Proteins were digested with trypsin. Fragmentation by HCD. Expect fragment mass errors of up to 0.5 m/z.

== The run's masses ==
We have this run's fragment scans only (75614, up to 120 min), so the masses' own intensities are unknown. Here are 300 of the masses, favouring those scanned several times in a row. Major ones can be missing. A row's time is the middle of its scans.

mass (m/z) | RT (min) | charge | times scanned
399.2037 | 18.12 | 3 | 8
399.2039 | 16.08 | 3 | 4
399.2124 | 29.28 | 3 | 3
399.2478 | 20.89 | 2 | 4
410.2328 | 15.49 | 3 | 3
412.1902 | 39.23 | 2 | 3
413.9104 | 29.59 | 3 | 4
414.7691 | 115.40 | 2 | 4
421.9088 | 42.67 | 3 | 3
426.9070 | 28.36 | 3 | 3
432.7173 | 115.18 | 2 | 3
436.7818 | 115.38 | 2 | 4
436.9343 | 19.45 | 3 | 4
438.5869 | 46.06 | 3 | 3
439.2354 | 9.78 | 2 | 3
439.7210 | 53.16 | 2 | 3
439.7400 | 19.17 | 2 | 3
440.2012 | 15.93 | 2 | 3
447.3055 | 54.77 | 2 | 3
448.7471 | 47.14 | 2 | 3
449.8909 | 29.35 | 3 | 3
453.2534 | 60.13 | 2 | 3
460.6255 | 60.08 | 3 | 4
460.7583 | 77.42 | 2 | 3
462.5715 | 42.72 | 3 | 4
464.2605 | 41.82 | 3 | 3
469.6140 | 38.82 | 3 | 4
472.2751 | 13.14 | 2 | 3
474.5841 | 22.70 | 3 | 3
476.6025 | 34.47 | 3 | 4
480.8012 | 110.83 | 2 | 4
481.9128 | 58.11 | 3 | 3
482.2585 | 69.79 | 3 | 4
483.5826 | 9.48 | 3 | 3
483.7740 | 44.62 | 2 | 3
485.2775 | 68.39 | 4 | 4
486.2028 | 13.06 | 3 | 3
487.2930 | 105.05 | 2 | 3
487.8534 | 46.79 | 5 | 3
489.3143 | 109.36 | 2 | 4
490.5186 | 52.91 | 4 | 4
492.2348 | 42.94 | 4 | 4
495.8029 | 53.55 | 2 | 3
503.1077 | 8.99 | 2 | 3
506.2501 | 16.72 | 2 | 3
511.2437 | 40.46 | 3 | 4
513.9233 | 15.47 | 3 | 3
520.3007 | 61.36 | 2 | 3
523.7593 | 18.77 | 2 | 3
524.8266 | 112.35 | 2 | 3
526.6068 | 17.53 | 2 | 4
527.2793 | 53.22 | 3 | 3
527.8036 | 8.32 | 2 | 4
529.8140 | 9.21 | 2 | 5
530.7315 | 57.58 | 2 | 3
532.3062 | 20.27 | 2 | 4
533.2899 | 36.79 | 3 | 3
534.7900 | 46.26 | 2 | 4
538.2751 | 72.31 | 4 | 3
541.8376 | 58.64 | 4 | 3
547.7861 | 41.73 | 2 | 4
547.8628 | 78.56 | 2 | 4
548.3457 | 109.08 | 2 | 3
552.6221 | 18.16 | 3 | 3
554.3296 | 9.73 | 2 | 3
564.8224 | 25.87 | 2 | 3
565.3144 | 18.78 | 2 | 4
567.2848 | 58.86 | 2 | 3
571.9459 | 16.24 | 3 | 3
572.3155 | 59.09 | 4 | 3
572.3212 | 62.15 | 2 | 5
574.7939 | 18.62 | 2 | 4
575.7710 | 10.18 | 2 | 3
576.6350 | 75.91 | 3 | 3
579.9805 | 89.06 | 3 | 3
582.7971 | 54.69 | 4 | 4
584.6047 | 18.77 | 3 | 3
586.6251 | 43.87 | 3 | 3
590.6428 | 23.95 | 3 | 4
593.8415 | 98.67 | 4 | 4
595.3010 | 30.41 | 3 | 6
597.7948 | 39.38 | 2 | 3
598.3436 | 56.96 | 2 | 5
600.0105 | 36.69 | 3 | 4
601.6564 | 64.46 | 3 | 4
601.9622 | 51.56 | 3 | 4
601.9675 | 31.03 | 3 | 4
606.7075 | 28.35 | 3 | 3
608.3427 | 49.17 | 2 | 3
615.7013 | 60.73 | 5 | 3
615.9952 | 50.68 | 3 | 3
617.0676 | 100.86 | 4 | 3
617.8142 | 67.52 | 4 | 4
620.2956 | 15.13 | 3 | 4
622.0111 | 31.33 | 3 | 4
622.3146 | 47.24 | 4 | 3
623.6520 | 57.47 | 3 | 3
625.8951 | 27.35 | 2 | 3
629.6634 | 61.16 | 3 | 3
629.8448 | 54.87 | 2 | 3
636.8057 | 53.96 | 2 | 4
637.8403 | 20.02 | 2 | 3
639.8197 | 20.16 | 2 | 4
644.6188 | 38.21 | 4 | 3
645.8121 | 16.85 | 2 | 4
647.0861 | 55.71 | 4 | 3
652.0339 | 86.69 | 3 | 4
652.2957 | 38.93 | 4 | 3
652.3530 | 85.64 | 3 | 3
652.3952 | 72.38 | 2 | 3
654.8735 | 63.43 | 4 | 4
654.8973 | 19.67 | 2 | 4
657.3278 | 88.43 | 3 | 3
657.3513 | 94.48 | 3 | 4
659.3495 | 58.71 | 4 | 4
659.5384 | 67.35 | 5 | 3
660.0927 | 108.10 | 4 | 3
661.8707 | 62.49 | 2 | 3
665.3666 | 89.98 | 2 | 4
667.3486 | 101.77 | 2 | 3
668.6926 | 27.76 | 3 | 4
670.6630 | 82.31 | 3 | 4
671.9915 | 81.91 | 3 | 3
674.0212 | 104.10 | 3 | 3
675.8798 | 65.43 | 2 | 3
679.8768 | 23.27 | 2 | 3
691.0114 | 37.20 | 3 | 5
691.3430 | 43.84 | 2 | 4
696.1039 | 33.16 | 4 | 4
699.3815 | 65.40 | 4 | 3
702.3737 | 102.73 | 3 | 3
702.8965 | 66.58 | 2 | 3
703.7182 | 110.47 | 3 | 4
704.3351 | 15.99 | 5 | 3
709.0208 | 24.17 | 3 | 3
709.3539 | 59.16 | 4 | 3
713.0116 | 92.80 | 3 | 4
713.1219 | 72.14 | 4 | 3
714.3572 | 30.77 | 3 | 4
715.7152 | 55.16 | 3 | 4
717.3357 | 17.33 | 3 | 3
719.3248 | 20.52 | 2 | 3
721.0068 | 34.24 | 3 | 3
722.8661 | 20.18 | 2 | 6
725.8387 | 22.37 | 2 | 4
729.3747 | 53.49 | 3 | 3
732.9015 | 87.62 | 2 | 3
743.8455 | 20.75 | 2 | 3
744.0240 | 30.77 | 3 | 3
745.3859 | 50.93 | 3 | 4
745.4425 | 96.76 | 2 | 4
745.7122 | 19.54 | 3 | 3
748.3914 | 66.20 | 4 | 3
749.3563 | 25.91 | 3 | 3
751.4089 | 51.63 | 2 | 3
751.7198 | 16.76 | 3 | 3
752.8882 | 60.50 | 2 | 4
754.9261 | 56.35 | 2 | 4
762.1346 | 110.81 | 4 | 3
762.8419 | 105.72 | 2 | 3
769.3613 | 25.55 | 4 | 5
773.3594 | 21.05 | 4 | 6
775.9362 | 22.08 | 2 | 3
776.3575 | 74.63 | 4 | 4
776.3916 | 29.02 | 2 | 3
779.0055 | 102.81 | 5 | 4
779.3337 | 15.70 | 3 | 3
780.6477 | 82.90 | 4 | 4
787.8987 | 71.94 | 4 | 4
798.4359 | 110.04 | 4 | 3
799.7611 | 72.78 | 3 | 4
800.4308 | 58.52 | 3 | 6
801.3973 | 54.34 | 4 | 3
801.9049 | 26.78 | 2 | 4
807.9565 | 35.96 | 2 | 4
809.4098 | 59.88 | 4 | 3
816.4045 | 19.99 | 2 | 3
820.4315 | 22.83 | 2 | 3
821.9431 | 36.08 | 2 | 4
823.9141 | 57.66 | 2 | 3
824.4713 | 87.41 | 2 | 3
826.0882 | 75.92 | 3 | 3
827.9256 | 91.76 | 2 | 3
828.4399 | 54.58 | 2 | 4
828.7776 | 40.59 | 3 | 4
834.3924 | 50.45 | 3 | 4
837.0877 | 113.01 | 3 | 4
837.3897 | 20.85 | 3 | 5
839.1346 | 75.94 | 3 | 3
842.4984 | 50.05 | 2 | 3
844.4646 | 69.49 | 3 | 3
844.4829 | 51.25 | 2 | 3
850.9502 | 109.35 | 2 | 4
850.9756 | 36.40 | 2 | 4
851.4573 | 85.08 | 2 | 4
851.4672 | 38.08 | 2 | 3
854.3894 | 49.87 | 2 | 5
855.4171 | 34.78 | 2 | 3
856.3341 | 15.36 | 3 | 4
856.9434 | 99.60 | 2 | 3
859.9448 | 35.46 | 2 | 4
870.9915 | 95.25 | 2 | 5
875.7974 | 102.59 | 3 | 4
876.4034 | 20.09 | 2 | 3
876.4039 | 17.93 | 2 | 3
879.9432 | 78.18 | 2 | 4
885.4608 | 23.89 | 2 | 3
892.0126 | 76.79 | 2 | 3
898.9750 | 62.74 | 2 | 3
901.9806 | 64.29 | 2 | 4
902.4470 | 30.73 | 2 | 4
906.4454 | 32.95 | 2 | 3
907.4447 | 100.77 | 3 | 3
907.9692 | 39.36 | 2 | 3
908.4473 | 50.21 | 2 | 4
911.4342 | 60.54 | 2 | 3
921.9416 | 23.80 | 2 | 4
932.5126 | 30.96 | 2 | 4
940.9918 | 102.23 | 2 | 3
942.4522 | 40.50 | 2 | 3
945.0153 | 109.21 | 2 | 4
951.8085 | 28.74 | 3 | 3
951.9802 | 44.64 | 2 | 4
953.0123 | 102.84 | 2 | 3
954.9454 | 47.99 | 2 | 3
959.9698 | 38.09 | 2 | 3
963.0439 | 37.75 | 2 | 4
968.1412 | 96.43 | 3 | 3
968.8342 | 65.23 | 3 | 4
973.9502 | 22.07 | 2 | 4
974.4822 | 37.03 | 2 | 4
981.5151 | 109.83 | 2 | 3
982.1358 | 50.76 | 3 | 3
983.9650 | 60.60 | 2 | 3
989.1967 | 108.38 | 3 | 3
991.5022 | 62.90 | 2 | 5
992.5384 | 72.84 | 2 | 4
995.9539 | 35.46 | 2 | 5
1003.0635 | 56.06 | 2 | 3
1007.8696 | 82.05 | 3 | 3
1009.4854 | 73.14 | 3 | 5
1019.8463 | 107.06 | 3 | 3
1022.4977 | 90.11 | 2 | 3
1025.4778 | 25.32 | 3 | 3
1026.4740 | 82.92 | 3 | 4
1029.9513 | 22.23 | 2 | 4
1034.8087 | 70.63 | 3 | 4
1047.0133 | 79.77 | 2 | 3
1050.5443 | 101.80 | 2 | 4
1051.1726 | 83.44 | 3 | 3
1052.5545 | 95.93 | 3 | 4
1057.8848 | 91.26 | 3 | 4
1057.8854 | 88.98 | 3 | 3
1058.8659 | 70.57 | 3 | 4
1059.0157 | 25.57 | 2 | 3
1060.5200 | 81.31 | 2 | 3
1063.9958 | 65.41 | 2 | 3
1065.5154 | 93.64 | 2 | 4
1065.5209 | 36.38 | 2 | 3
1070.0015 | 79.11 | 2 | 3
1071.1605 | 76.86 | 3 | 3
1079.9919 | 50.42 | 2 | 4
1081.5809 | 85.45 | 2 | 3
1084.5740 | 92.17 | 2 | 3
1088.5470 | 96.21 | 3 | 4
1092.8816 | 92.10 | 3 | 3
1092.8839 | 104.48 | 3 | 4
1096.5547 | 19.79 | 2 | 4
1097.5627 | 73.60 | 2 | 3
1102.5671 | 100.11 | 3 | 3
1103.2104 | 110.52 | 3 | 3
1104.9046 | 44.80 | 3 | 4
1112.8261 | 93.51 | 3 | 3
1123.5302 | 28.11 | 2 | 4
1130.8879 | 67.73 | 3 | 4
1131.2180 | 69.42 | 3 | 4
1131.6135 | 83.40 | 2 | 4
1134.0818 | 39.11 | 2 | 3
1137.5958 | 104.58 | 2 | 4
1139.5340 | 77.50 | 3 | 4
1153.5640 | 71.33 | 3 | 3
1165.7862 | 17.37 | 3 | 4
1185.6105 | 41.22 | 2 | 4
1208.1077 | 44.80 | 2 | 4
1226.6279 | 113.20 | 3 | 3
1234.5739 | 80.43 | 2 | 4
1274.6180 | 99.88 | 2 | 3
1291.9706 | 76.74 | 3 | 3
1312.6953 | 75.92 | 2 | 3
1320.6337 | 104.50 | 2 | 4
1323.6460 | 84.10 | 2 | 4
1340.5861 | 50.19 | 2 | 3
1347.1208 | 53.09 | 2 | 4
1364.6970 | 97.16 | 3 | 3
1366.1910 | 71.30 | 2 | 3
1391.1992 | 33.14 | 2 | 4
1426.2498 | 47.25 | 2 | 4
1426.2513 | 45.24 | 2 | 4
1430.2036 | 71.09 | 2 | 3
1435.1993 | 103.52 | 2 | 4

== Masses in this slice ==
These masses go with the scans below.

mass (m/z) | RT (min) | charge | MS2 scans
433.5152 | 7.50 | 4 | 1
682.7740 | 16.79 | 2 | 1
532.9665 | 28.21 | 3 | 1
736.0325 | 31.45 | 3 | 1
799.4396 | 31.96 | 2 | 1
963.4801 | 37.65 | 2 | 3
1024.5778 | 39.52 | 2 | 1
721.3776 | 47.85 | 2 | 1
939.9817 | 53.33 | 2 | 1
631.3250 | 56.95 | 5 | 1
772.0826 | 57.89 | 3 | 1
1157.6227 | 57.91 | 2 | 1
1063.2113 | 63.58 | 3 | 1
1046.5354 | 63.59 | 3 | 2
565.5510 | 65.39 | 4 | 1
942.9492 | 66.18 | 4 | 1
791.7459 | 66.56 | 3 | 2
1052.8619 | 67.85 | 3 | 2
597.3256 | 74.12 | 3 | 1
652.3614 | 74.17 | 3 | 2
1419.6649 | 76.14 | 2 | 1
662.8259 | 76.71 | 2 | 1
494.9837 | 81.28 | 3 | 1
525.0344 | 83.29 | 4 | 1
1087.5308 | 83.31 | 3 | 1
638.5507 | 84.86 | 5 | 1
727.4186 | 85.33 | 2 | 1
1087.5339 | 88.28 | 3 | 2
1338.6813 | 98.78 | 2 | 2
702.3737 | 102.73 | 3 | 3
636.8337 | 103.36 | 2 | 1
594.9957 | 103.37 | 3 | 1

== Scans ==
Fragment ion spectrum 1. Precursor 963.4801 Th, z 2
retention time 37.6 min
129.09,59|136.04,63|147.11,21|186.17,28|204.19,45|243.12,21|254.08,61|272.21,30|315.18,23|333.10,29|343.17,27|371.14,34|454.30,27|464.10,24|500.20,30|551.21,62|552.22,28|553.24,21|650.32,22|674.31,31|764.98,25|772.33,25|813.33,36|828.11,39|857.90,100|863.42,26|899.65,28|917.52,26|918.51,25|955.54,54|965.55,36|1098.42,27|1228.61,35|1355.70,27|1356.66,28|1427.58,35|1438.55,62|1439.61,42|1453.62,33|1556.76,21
Fragment ions: {"imm. Y": 136.04, "y5+": 551.21, "b3-H2O+": 254.08, "y1-H2O+": 129.09, "y2+": 204.19, "y15++": 828.11, "y7+": 813.33, "b4+": 371.14, "b5+": 500.20, "b3+": 272.21, "y3+": 333.10, "y12+ 13C": 1356.66, "y5+ 13C": 552.22, "y10+": 1098.42, "a4+": 343.17, "y12+": 1355.70, "y16++": 863.42, "y4+": 464.10, "y3-H2O+": 315.18, "y6+": 650.32, "y1+": 147.11}
Likeliest peptide: VTAVEAKEDGIYVSMEGK, probability 0.99

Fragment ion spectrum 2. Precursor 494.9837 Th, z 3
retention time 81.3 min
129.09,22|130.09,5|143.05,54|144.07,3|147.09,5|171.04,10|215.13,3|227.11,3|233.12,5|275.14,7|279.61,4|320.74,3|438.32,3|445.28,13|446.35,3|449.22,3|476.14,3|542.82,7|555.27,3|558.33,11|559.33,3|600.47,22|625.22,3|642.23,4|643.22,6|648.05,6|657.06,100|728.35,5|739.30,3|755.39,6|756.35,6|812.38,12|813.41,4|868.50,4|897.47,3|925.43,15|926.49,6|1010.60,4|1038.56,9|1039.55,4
Fragment ions: {"y12++": 657.06, "a2+": 143.05, "y1-H2O+ or y2-H2O++": 129.09, "y11++": 600.47, "b9+": 925.43, "y4+": 445.28, "b8+": 812.38, "y5+": 558.33, "b2+": 171.04, "b10+": 1038.56, "y2+": 275.14, "y10++": 542.82, "b9+ 13C": 926.49, "b7+": 755.39, "y1+": 147.09, "y7+": 728.35, "b8+ 13C": 813.41, "b10+ 13C": 1039.55, "y5++": 279.61, "y4+ 13C": 446.35, "b5+": 555.27, "y5+ 13C": 559.33}
Likeliest peptide: GLLDRLSGLLGLKK, probability 0.99

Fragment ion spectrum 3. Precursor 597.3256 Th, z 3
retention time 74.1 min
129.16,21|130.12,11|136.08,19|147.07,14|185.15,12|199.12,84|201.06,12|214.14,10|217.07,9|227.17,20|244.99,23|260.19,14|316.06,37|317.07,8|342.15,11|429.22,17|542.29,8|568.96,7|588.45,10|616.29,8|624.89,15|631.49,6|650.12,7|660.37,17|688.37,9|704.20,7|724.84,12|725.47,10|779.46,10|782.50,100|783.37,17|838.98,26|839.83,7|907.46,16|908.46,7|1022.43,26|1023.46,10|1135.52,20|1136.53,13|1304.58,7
Fragment ions: {"y13++": 782.50, "a2+": 199.12, "y14++": 838.98, "y8+": 1022.43, "y1-H2O+": 129.16, "b2+": 227.17, "y9+": 1135.52, "imm. Y": 136.08, "y11++": 660.37, "y7+": 907.46, "y10++": 624.89, "y1+": 147.07, "y2+": 260.19, "y9+ 13C": 1136.53, "y12++": 724.84, "b3+": 342.15, "y6+": 779.46, "y8+ 13C": 1023.46, "b5+": 542.29, "y5+": 616.29, "y7+ 13C": 908.46}
Likeliest peptide: LIDEALLDQYARELK, probability 0.99

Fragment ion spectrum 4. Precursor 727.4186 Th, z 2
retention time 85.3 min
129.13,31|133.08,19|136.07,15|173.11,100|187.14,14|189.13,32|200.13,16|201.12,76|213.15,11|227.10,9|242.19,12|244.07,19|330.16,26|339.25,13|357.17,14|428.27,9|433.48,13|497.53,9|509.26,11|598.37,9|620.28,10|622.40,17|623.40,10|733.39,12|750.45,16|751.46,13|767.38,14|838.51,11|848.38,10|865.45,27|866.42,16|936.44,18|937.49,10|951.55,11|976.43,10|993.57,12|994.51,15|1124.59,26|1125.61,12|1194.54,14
Fragment ions: {"a2+": 173.11, "b2+": 201.12, "y2+": 189.13, "y11+": 1124.59, "b3+": 330.16, "b7-NH3+": 750.45, "b11+": 1194.54, "b7+": 767.38, "y4-H2O+": 357.17, "y11+ 13C": 1125.61, "y3-H2O+": 242.19, "b8+": 838.51, "b9+": 951.55}
Likeliest peptide: SIEPLKVALQDAGL, probability 0.99

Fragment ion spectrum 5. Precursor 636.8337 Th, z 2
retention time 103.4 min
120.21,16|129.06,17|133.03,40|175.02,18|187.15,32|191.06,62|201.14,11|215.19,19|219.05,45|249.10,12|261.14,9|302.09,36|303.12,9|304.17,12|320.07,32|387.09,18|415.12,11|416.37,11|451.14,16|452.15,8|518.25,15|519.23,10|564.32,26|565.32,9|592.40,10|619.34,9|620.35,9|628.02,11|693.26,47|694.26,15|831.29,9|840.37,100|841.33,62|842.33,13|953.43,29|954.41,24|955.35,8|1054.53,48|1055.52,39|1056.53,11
Fragment ions: {"y6+": 840.37, "a2+": 191.06, "y6+ 13C": 841.33, "y8+": 1054.53, "y5+": 693.26, "b2+": 219.05, "y8+ 13C": 1055.52, "b3-H2O+": 302.09, "b3+": 320.07, "y7+": 953.43, "y4+": 564.32, "y1+": 175.02, "y3+": 451.14, "y5+ 13C": 694.26, "y2+": 304.17, "b4-H2O+": 415.12, "precursor-H2O++": 628.02, "b2-H2O+": 201.14, "y9-H2O++": 592.40, "y4+ 13C": 565.32}
Likeliest peptide: AFTLFELFER, probability 0.99

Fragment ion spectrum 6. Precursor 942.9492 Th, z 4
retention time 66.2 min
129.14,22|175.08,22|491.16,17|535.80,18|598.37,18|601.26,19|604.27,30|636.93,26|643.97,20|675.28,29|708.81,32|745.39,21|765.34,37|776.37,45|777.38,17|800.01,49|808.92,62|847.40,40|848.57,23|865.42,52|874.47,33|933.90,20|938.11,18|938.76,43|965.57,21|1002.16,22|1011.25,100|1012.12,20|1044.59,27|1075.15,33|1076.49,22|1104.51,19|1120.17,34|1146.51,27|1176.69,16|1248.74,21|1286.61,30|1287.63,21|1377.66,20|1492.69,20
Fragment ions: {"y20++": 1011.25, "b15++": 808.92, "y7+": 776.37, "y8+": 847.40, "b14++": 765.34, "y22++": 1120.17, "b16++": 874.47, "b13++": 708.81, "y5+": 604.27, "y6+": 675.28, "y33+++": 1146.51, "b11++": 636.93, "y8+ 13C": 848.57, "y1+": 175.08, "y20-H2O++": 1002.16, "y21++": 1076.49, "y25++": 1248.74, "y14+": 1377.66, "y15+": 1492.69, "b10++": 601.26, "y11+": 1104.51, "b9++": 535.80, "precursor-H2O++++": 938.11, "y7+ 13C": 777.38, "y4+": 491.16, "y23++": 1176.69}
Likeliest peptide: TTESQTHREMASGLSMPVGFKN(+0.98)GTDGSLATAINAMR as its M+1 isotope, probability 0.90

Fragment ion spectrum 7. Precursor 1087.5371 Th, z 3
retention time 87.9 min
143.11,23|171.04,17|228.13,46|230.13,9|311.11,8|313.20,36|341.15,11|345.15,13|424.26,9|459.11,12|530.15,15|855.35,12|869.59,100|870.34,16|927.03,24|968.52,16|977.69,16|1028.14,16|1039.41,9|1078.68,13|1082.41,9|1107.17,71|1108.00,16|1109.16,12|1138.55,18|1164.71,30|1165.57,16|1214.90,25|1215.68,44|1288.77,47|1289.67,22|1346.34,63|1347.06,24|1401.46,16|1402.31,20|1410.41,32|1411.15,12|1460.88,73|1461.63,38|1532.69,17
Fragment ions: {"y16++": 869.59, "y27++": 1460.88, "y21++": 1107.17, "y25++": 1346.34, "y24++": 1288.77, "b3+": 228.13, "a4+": 313.20, "y26++": 1410.41, "y22++": 1164.71, "y23++": 1214.90, "y17++": 927.03, "a2+": 143.11, "y10+": 1138.55, "b2+": 171.04, "y8+": 968.52, "y19++": 1028.14, "y18++": 977.69, "y20++": 1078.68, "y7+": 855.35, "b4+": 341.15, "y9+": 1039.41, "b5-H2O+": 424.26}
Likeliest peptide: VAGITQDFTDGTTTN(+0.98)TGRGLDVAISQNGFFR, probability 0.90

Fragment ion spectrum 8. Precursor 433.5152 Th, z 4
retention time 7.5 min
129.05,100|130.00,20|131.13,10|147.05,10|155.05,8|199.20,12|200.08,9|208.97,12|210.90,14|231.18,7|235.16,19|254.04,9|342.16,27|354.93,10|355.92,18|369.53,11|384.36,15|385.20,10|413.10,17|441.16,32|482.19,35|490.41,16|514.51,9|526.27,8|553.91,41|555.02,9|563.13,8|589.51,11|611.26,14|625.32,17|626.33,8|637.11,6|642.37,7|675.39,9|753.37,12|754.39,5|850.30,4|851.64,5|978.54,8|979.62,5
Fragment ions: {"a1+ or y1-H2O+": 129.05, "y10++": 553.91, "y4+": 482.19, "b4+ or y8++": 441.16, "b3+": 342.16, "b6+": 625.32, "b7+": 753.37, "y10+++": 369.53, "y11++": 589.51, "y1+": 147.05, "y9+": 978.54, "a5+": 526.27, "b6+ 13C": 626.33, "y2-NH3+": 231.18, "b7+ 13C": 754.39, "y9+ 13C": 979.62}
Likeliest peptide: RGQVLAKPGTIKPHTK, probability 0.99

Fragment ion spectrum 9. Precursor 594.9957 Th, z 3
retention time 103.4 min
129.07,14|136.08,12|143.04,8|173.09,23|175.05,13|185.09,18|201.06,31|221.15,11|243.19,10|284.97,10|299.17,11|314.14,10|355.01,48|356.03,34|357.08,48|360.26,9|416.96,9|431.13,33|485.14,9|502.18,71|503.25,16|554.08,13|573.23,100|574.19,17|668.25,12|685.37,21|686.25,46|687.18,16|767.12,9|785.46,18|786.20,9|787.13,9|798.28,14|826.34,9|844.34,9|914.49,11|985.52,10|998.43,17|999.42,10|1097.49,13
Fragment ions: {"y6+": 573.23, "y5+": 502.18, "y7+": 686.25, "y4+": 431.13, "b2+": 201.06, "a2+": 173.09, "b6+": 685.37, "y8+": 785.46, "y6+ 13C": 574.19, "b9+": 998.43, "y7+ 13C": 687.18, "y5+ 13C": 503.25, "b7+": 798.28, "b10+": 1097.49, "y1+": 175.05, "y9+": 914.49, "b9+ 13C": 999.42, "b3+": 314.14, "y10+": 985.52, "y3+": 360.26}
Likeliest peptide: AELEAK(+43.01)LAEVLAAANAR, probability 0.80; other, probability 0.20

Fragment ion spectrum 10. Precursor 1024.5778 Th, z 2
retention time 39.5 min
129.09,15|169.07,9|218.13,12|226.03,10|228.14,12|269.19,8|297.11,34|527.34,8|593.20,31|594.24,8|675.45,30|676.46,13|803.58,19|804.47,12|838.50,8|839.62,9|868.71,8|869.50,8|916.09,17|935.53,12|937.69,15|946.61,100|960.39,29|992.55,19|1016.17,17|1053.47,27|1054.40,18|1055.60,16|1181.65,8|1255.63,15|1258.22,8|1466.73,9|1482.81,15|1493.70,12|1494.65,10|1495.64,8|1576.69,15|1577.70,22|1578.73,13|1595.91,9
Fragment ions: {"y17++": 946.61, "a4+": 297.11, "y10++": 593.20, "b17++": 916.09, "y13+": 1482.81, "y17-H2O++": 937.69, "a2+ or y1-H2O+": 129.09, "y11+": 1255.63, "y2+": 218.13, "a3+": 226.03, "y14+": 1595.91}
Likeliest peptide: GVPAQINIAEVRKPELDAK, probability 0.90

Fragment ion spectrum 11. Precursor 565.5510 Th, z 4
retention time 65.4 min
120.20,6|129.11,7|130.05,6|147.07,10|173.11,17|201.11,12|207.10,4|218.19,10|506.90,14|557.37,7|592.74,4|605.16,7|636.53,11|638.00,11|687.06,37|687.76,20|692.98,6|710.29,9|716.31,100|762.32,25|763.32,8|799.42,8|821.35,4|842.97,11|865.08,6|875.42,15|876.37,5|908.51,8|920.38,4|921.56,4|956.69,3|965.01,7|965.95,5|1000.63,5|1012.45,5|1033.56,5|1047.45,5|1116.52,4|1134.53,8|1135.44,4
Fragment ions: {"y19+++": 716.31, "y18+++": 687.06, "y7+": 762.32, "a2+": 173.11, "y8+": 875.42, "y9++": 506.90, "b2+": 201.11, "y1+": 147.07, "y2+": 218.19, "y19-H2O+++ or y19-NH3+++": 710.29, "y7+ 13C": 763.32, "b17++": 965.01, "y1-H2O+": 129.11, "y10++": 557.37, "b12++": 692.98, "y8+ 13C": 876.37, "y9+": 1012.45, "b9+": 1033.56}
Likeliest peptide: ISFVDRSEVLTHIGNEMLAK, probability 0.99

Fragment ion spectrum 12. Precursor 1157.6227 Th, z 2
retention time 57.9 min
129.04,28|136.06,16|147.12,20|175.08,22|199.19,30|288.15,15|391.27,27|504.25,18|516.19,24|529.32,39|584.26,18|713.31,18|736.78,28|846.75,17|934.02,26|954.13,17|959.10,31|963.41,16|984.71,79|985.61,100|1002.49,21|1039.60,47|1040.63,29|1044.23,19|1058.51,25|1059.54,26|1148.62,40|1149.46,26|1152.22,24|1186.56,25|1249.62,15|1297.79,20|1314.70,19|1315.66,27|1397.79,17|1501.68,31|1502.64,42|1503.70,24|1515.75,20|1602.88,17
Fragment ions: {"precursor-H2O++": 1148.62, "y10+": 1186.56, "y9+": 1058.51, "y1+": 175.08, "y11+": 1314.70, "b7+": 713.31, "b6+": 584.26, "y4+": 504.25, "y2+": 288.15}
Likeliest peptide: KTLAGLESSIQQGQQQLSELR, probability 0.45; KTIAGLESSIQQGQQQLSELR, probability 0.45
The I/L forms fit the peaks equally well.

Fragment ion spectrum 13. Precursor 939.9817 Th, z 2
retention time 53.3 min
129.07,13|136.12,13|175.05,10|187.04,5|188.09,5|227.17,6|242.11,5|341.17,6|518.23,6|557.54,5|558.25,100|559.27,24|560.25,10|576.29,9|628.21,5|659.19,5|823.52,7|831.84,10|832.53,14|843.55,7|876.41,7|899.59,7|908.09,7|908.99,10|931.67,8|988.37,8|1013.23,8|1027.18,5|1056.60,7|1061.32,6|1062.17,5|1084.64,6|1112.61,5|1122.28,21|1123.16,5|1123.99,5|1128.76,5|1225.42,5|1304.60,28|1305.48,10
Fragment ions: none made
Likeliest peptide: no peptide assigned

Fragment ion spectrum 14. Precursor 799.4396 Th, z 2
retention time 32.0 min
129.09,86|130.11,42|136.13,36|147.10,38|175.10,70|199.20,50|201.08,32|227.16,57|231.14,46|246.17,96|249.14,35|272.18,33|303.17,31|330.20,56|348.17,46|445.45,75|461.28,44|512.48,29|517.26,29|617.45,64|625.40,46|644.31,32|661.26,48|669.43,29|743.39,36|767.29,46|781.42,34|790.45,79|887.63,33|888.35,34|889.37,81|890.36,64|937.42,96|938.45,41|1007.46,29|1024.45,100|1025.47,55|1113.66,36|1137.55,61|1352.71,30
Fragment ions: {"y9+": 1024.45, "y8+": 937.42, "y2+": 246.17, "precursor-H2O++": 790.45, "y1+": 175.10, "y10+": 1137.55, "b3-H2O+": 330.20, "y9+ 13C": 1025.47, "b6+": 661.26, "b3+": 348.17, "b2-H2O+": 231.14, "b4+": 461.28, "y8+ 13C": 938.45, "b2+": 249.14, "b12+": 1352.71, "y9++": 512.48, "y9-NH3+": 1007.46}
Likeliest peptide: FTVLISPHVN(+0.98)KDAR, probability 0.80; other, probability 0.20

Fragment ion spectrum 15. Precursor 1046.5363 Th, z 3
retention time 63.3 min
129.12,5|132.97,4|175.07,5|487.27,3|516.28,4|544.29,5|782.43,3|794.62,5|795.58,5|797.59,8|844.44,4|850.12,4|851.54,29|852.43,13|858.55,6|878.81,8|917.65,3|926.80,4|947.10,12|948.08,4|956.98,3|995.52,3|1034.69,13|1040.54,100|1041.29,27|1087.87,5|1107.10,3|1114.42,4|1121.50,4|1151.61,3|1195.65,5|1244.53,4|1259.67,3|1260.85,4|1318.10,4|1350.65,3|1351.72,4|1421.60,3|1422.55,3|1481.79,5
Fragment ions: {"precursor-H2O+++": 1040.54, "y9+": 1041.29, "y17++": 947.10, "y21+++": 797.59, "y1+": 175.07, "y21++": 1195.65, "b26++": 1481.79, "b10+": 1244.53, "y10-NH3+": 1121.50, "y4+": 487.27, "y18-H2O++": 995.52, "b13-H2O++": 782.43}
Likeliest peptide: QQEVFDLIRDHISQTGMPPTRAEIAQR as its M+1 isotope, probability 0.90

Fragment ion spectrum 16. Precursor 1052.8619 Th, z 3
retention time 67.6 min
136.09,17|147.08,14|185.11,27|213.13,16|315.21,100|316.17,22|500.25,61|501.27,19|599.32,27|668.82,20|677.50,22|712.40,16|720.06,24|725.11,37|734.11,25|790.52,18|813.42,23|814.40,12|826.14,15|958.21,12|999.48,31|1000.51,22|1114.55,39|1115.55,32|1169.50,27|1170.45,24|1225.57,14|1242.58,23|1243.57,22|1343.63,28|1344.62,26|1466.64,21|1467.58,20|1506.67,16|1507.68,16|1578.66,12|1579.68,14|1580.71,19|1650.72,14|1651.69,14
Fragment ions: {"y3+": 315.21, "y5+": 500.25, "y11+": 1114.55, "y11+ 13C": 1115.55, "y10+": 999.48, "y13+": 1343.63, "b11+": 1169.50, "y6+": 599.32, "a2+": 185.11, "y13+ 13C": 1344.62, "b14++": 734.11, "b11+ 13C": 1170.45, "y12+": 1242.58, "y8+": 813.42, "b13++": 677.50, "y12+ 13C": 1243.57, "y10+ 13C": 1000.51, "b14+": 1466.64, "b14+ 13C": 1467.58, "y5+ 13C": 501.27, "b15++": 790.52, "imm. Y": 136.09, "y14+ 13C": 1507.68, "y7+": 712.40, "b2+": 213.13, "y14+": 1506.67, "b16++": 826.14, "y1+": 147.08, "b16+ 13C": 1651.69, "b16+": 1650.72, "y12-NH3+": 1225.57, "b15+": 1579.68, "y8+ 13C": 814.40, "b18++": 958.21}
Likeliest peptide: VLEN(-17.03)AEGDRTTPSIIAYTQDGETLVGQPAK, probability 0.65; other, probability 0.35

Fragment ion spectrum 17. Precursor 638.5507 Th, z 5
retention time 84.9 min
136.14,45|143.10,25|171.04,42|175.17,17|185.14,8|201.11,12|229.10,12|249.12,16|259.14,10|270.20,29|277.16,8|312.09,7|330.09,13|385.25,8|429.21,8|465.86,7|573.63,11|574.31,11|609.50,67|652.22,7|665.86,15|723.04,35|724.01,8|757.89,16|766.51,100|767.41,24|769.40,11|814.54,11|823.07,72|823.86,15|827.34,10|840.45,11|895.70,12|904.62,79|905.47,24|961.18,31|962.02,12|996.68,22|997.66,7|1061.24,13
Fragment ions: {"y13++": 766.51, "y15++": 904.62, "y14++": 823.07, "y10++": 609.50, "imm. Y": 136.14, "b2+": 171.04, "y12++": 723.04, "y16++": 961.18, "b3+": 270.20, "a2+": 143.10, "y17++": 996.68, "y1+": 175.17, "y11++": 665.86, "y18++": 1061.24, "y15-H2O++": 895.70, "b10+": 840.45, "y6-NH3+": 814.54, "b9+": 769.40, "b9++": 385.25, "y7++": 465.86}
Likeliest peptide: VAVIGGGNTAVEEALYLSNIASEVHLIHRR, probability 0.99

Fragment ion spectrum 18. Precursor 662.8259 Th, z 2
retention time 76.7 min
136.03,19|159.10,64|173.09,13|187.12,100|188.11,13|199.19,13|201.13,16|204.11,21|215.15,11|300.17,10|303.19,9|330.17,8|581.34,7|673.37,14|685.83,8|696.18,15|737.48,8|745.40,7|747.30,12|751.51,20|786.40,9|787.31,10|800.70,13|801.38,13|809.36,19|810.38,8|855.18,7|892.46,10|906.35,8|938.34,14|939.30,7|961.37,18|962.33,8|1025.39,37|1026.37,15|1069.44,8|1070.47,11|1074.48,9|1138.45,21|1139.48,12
Fragment ions: {"b2+": 187.12, "a2+": 159.10, "y9+": 1025.39, "y10+": 1138.45, "y2+": 204.11, "y7+": 809.36, "y6+": 696.18, "y9+ 13C": 1026.37, "y8+": 938.34, "y10+ 13C": 1139.48, "b3+": 300.17, "y3+": 303.19, "y7+ 13C": 810.38, "y5+": 581.34, "y8+ 13C": 939.30}
Likeliest peptide: SVLSELDMM(+15.99)VGK, probability 0.55; SVLSELDM(+15.99)MVGK, probability 0.40
Localization is not certain.

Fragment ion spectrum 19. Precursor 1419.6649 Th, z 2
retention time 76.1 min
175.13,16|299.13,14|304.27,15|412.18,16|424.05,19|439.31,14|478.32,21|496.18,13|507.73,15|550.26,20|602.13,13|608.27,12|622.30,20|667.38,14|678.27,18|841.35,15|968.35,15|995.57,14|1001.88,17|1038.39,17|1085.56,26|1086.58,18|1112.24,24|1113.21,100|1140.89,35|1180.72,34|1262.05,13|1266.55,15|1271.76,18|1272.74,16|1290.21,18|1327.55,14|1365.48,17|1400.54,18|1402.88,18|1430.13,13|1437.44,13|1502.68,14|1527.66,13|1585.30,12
Fragment ions: {"y20++": 1140.89, "y8+": 1085.56, "y4+": 550.26, "y8+ 13C": 1086.58, "y10+": 1271.76, "y5+": 678.27, "y11+": 1400.54, "b10+": 1038.39, "b4-H2O+": 412.18, "y1+": 175.13, "y10+ 13C": 1272.74, "y2+": 304.27, "y6+": 841.35}
Likeliest peptide: LSQTQGPPDNPGFVESVDEYQFVER, probability 0.90

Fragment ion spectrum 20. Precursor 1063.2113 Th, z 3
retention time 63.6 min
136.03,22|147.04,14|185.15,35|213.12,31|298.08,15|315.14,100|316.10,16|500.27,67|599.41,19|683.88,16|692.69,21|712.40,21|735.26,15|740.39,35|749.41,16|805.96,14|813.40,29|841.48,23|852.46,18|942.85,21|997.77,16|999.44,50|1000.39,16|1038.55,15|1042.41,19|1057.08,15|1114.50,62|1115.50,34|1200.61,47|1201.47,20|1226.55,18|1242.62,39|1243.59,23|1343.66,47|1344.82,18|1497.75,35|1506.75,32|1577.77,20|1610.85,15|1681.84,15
Fragment ions: {"y3+": 315.14, "y5+": 500.27, "y11+": 1114.50, "y10+": 999.44, "y13+": 1343.66, "b11+": 1200.61, "y12+": 1242.62, "b14+": 1497.75, "a2+": 185.15, "y11+ 13C": 1115.50, "y14+": 1506.75, "b2+": 213.12, "y8+": 813.40, "b16++": 841.48, "y12+ 13C": 1243.59, "imm. Y": 136.03, "b13++": 692.69, "y7+": 712.40, "y15+": 1577.77, "b11+ 13C": 1201.47, "y6+": 599.41, "b13-H2O++": 683.88, "b14++": 749.41, "y10+ 13C": 1000.39, "y3-NH3+": 298.08, "b15+": 1610.85, "b16+": 1681.84, "y1+": 147.04, "b15++": 805.96}
Likeliest peptide: VLENAEGD(+14.02)RTTPSIIAYTQDGETLVGQPAK, probability 0.35; VLENAE(+14.02)GDRTTPSIIAYTQDGETLVGQPAK, probability 0.20; VLE(+14.02)NAEGDRTTPSIIAYTQDGETLVGQPAK, probability 0.20; VLENAEGDR(+14.02)TTPSIIAYTQDGETLVGQPAK, probability 0.10; other, probability 0.15
Localization is not certain.

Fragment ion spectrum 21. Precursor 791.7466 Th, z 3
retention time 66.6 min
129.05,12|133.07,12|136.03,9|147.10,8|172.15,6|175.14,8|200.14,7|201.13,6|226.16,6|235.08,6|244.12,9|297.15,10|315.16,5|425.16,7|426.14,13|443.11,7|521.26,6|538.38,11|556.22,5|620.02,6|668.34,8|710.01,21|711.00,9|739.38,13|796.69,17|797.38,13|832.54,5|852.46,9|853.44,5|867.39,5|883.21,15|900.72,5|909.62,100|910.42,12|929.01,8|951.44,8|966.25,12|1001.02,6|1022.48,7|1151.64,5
Fragment ions: {"b9+": 883.21, "b4-NH3+": 426.14, "b7+": 739.38, "y18++": 966.25, "b2++": 129.05, "b3-NH3+": 297.15, "y1+": 175.14, "b4+": 443.11, "b12++": 620.02}
Likeliest peptide: KQGEAKPGSEILWTDGLGVMTR, probability 0.90

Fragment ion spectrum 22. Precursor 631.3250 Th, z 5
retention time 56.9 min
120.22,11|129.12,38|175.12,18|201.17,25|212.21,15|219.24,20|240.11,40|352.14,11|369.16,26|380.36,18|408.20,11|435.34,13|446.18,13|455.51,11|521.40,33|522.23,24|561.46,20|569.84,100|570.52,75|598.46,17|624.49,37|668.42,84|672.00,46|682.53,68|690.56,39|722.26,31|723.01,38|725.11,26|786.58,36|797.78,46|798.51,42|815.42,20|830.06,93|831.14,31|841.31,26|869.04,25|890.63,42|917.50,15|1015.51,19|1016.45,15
Fragment ions: {"y10++": 569.84, "y15++": 830.06, "y12++": 672.00, "b2-NH3+": 240.11, "y14++": 786.58, "y9++": 521.40, "y13++": 722.26, "b3-NH3+": 369.16, "y22+++": 841.31, "y1+": 175.12, "y5-H2O+ or b15-H2O+++": 598.46, "imm. F": 120.22}
Likeliest peptide: QQEVFDLIRDHISQTGM(+15.99)PPTRAEIAQR, probability 0.90

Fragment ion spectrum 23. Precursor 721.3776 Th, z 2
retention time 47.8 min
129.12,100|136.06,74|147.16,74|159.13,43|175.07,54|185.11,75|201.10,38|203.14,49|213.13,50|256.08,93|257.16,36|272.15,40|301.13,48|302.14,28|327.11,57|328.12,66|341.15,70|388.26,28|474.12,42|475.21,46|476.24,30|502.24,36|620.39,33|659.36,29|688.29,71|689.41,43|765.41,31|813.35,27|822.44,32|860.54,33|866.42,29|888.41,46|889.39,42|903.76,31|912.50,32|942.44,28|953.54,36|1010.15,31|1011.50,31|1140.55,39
Fragment ions: {"y1-H2O+": 129.12, "b2-H2O+": 185.11, "y1+": 147.16, "imm. Y": 136.06, "a2+": 175.07, "b2+": 203.14, "y9+": 1140.55, "y10++": 620.39, "y7+": 912.50, "y8+": 1011.50, "y6+": 765.41, "b6-H2O+": 659.36}
Likeliest peptide: AMVEVFLERGYK, probability 0.99

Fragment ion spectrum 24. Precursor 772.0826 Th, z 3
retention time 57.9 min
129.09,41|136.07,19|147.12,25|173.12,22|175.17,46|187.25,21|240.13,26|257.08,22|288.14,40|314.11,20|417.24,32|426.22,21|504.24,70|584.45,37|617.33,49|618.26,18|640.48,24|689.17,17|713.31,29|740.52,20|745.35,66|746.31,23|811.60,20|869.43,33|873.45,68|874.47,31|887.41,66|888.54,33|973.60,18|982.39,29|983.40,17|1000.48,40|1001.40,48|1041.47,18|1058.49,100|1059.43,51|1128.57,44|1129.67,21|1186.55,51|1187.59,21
Fragment ions: {"y9+": 1058.49, "y4+": 504.24, "y7+": 873.45, "y6+": 745.35, "b9+": 887.41, "y9+ 13C": 1059.43, "y10+": 1186.55, "y5+": 617.33, "y8+": 1001.40, "y1+": 175.17, "b11+": 1128.57, "y2+": 288.14, "b10+": 1000.48, "b6+": 584.45, "b9-H2O+": 869.43, "b9+ 13C": 888.54, "y3+": 417.24, "y7+ 13C": 874.47, "b7+": 713.31, "y6+ 13C": 746.31, "y10+ 13C": 1187.59, "b11+ 13C": 1129.67, "y5+ 13C": 618.26, "y9-NH3+": 1041.47}
Likeliest peptide: KTLAGLESSIQQGQQQLSELR, probability 0.50; KTIAGLESSIQQGQQQLSELR, probability 0.50
The I/L forms fit the peaks equally well.

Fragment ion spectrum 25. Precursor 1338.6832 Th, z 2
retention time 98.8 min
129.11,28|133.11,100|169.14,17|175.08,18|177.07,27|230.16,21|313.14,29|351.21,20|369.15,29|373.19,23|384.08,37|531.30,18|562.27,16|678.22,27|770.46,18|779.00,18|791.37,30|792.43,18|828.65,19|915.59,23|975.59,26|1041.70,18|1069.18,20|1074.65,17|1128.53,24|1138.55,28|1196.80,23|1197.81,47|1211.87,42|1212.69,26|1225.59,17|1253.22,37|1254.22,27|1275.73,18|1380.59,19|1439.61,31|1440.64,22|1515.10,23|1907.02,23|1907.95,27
Fragment ions: {"b4-H2O+": 384.08, "y11+": 1253.22, "y13+": 1439.61, "y7+": 791.37, "b3-H2O+": 313.14, "y21++": 1138.55, "y6+": 678.22, "y17+ 13C": 1907.95, "y11+ 13C": 1254.22, "y9+": 975.59, "y17+": 1907.02, "y3+": 373.19, "y13+ 13C": 1440.64, "b2+": 230.16, "y7+ 13C": 792.43, "y5+": 531.30, "y1+": 175.08, "b8+": 770.46}
Likeliest peptide: TQTAPVATPQELAN(+0.98)YDAIIFGTPTR, probability 0.85; other, probability 0.15

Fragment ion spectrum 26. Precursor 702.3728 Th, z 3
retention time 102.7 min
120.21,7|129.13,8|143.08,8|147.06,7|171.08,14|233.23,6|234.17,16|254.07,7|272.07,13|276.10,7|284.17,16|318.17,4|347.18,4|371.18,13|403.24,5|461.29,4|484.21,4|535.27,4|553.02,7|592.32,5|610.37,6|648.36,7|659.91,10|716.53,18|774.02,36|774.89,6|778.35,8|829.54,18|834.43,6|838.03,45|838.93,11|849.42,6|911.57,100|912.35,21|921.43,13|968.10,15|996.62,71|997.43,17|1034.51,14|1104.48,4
Fragment ions: {"y16++": 911.57, "y18++": 996.62, "y15++": 838.03, "y14++": 774.02, "y13++": 716.53, "b3+": 284.17, "y2+": 234.17, "y17++": 968.10, "b2+": 171.08, "y12++": 659.91, "y7+": 778.35, "y1-H2O+": 129.13, "a2+": 143.08, "y1+": 147.06, "imm. F": 120.21, "y8+": 849.42, "y11++": 610.37, "y5+": 592.32, "a4+": 403.24, "y3+": 347.18, "y10+": 1104.48, "y4+": 461.29}
Likeliest peptide: IGIFQDLVDRVAGEMNLSK, probability 0.99

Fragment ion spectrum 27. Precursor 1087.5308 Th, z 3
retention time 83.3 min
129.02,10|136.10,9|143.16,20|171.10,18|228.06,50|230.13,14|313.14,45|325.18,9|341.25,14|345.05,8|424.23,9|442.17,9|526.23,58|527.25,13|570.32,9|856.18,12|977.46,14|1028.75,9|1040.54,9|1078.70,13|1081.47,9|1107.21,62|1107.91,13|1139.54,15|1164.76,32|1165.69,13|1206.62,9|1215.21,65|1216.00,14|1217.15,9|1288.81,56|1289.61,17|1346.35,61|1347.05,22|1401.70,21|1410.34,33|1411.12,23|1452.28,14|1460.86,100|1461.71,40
The same precursor as scan 7, but 5 min earlier. A modification may sit on another residue here, which would move the fragments between the two sites. The peaks in common include scan 7's y20++, y21++, y22++, y23++, y24++, y25++, y26++ and y27++.
Fragment ions: {"y27++": 1460.86, "y23++": 1215.21, "y21++": 1107.21, "y25++": 1346.35, "y4+": 526.23, "y24++": 1288.81, "b3+": 228.06, "y26++": 1410.34, "y22++": 1164.76, "a2+": 143.16, "b2+": 171.10, "y10+": 1139.54, "y18++": 977.46, "b4+": 341.25, "y20++": 1078.70, "y4+ 13C": 527.25, "y9+": 1040.54, "b5-H2O+": 424.23, "b6+": 570.32, "b12+": 1206.62, "precursor-H2O+++": 1081.47, "b5+": 442.17}
Likeliest peptide: VAGITQDFTDGTTTNTGRGLDVAISQN(+0.98)GFFR, probability 0.90

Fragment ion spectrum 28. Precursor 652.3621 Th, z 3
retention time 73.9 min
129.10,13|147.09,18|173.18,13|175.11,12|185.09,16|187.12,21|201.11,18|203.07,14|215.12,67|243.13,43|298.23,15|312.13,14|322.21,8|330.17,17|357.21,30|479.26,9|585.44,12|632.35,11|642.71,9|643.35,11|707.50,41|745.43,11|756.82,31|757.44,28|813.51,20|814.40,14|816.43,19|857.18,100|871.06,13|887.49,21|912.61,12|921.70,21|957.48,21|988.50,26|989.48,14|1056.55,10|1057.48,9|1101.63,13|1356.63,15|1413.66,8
Fragment ions: {"y15++": 857.18, "a2+": 215.12, "b2+": 243.13, "y12++": 707.50, "y13++": 756.82, "y3+": 357.21, "y16++": 921.70, "y8+": 957.48, "y14++": 813.51, "y1+": 147.09, "b3+": 330.17, "b12+": 1356.63, "b3-H2O+": 312.13, "y1-H2O+": 129.10, "y10++": 585.44, "y16-H2O++": 912.61, "y9+": 1056.55, "y11++": 642.71, "y8++": 479.26, "y12+": 1413.66}
Likeliest peptide: LESLVEDLVN(+0.98)RSIEPLK, probability 0.90

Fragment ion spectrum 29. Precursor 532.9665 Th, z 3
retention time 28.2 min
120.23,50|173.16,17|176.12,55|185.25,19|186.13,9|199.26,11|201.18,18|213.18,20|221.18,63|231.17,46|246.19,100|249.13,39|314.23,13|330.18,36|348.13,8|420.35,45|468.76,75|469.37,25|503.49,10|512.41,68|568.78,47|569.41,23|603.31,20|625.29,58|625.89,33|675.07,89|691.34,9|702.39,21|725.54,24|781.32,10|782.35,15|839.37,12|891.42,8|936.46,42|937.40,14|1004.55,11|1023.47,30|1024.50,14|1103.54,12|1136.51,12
Fragment ions: {"y2+": 246.19, "y12++": 675.07, "y8++": 468.76, "y9++": 512.41, "a2+": 221.18, "y11++": 625.29, "imm. F": 120.23, "y10++": 568.78, "b4++ or b2-H2O+": 231.17, "y7++": 420.35, "y8+": 936.46, "b2+": 249.13, "b3-H2O+": 330.18, "y9+": 1023.47, "y13++": 725.54, "y6+": 702.39, "y5+": 603.31, "y8+ 13C": 937.40, "y9+ 13C": 1024.50, "y10+": 1136.51, "y7+": 839.37, "y9-H2O++": 503.49, "b3+": 348.13}
Likeliest peptide: FTVLISPHVNKDAR, probability 0.99

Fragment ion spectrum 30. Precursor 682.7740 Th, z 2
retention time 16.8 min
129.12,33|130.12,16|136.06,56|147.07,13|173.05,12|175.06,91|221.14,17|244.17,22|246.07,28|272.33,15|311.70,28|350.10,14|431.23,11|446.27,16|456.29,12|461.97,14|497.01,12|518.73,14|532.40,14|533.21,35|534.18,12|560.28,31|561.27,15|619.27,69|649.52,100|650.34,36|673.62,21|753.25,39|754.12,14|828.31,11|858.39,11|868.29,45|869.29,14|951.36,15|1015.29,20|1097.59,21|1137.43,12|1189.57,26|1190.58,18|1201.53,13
Fragment ions: {"y1+": 175.06, "y8+": 868.29, "y7+": 753.25, "y5+": 533.21, "y2+": 246.07, "precursor-H2O++": 673.62, "y9+": 1015.29, "b2+": 221.14, "y4+": 446.27, "y8+ 13C": 869.29, "b3+": 350.10, "y7+ 13C": 754.12, "y11+": 1201.53, "y5+ 13C": 534.18, "b4+": 497.01}
Likeliest peptide: YGEM(+15.99)DGYSAEAR, probability 0.99

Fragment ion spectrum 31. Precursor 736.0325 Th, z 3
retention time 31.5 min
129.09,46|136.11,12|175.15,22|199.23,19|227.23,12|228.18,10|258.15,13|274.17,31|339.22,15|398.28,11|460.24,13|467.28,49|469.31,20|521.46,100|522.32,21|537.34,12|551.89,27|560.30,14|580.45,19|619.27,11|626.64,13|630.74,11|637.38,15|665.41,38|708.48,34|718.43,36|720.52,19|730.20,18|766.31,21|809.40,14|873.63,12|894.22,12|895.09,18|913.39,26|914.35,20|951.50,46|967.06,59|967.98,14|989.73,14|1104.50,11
Fragment ions: {"b19++": 967.06, "b6-NH3+": 467.28, "y6+": 718.43, "y2+": 274.17, "y9++": 551.89, "y1+": 175.15, "precursor-H2O+++": 730.20, "b4-NH3+": 339.22, "b11+ or y19++": 989.73, "b16++ or y14-H2O++": 809.40, "y4+": 460.24, "b12+": 1104.50, "b13++ or y18-H2O+++": 630.74}
Likeliest peptide: ARAGGASSFLADRVEEEGEVR, probability 0.90

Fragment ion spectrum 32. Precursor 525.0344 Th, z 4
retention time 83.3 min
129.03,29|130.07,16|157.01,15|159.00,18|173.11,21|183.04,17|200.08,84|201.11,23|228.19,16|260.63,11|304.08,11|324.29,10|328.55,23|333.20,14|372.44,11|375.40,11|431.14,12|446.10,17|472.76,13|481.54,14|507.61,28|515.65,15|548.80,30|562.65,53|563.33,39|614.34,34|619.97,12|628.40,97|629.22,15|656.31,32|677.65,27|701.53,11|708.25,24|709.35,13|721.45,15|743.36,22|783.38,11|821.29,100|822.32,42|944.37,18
Fragment ions: {"b10++": 628.40, "b9++": 562.65, "y5+": 656.31, "a1+ or y1-H2O+": 129.03, "b11++": 677.65, "y6+": 743.36, "imm. W": 159.00, "y3+": 446.10, "b12++": 721.45, "y2+": 333.20, "b8++ or b12+++": 481.54, "y6++": 372.44, "b2+": 304.08}
Likeliest peptide: RFMDRVVGYMVSPLLWK, probability 0.99

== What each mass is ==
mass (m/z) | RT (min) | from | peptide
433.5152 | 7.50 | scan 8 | RGQVLAKPGTIKPHTK
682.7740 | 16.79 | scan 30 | YGEM(+15.99)DGYSAEAR
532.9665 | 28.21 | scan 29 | FTVLISPHVNKDAR
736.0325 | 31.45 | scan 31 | ARAGGASSFLADRVEEEGEVR
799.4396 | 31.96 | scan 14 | FTVLISPHVN(+0.98)KDAR (uncertain)
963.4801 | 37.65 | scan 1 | VTAVEAKEDGIYVSMEGK
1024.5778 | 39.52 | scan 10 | GVPAQINIAEVRKPELDAK
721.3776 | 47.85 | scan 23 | AMVEVFLERGYK
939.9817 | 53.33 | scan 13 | not assigned
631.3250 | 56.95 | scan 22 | QQEVFDLIRDHISQTGM(+15.99)PPTRAEIAQR
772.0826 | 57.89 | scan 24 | KTLAGLESSIQQGQQQLSELR (I or L uncertain)
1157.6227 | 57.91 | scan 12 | KTLAGLESSIQQGQQQLSELR (I or L uncertain)
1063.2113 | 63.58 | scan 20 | VLENAEGD(+14.02)RTTPSIIAYTQDGETLVGQPAK (site uncertain)
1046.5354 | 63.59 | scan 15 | QQEVFDLIRDHISQTGMPPTRAEIAQR as its M+1 isotope
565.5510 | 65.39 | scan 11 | ISFVDRSEVLTHIGNEMLAK
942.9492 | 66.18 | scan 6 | TTESQTHREMASGLSMPVGFKN(+0.98)GTDGSLATAINAMR as its M+1 isotope
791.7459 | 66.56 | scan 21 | KQGEAKPGSEILWTDGLGVMTR
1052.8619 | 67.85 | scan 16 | VLEN(-17.03)AEGDRTTPSIIAYTQDGETLVGQPAK (uncertain)
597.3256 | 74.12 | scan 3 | LIDEALLDQYARELK
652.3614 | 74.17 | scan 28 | LESLVEDLVN(+0.98)RSIEPLK
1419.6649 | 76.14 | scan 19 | LSQTQGPPDNPGFVESVDEYQFVER
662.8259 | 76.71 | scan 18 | SVLSELDMM(+15.99)VGK (site uncertain)
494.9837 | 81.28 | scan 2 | GLLDRLSGLLGLKK
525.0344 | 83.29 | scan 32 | RFMDRVVGYMVSPLLWK
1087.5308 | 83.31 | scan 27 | VAGITQDFTDGTTTNTGRGLDVAISQN(+0.98)GFFR
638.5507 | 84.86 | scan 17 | VAVIGGGNTAVEEALYLSNIASEVHLIHRR
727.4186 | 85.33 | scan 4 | SIEPLKVALQDAGL
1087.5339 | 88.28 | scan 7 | VAGITQDFTDGTTTN(+0.98)TGRGLDVAISQNGFFR
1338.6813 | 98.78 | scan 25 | TQTAPVATPQELAN(+0.98)YDAIIFGTPTR
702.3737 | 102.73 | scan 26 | IGIFQDLVDRVAGEMNLSK
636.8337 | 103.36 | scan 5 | AFTLFELFER
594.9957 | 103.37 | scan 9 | AELEAK(+43.01)LAEVLAAANAR (uncertain)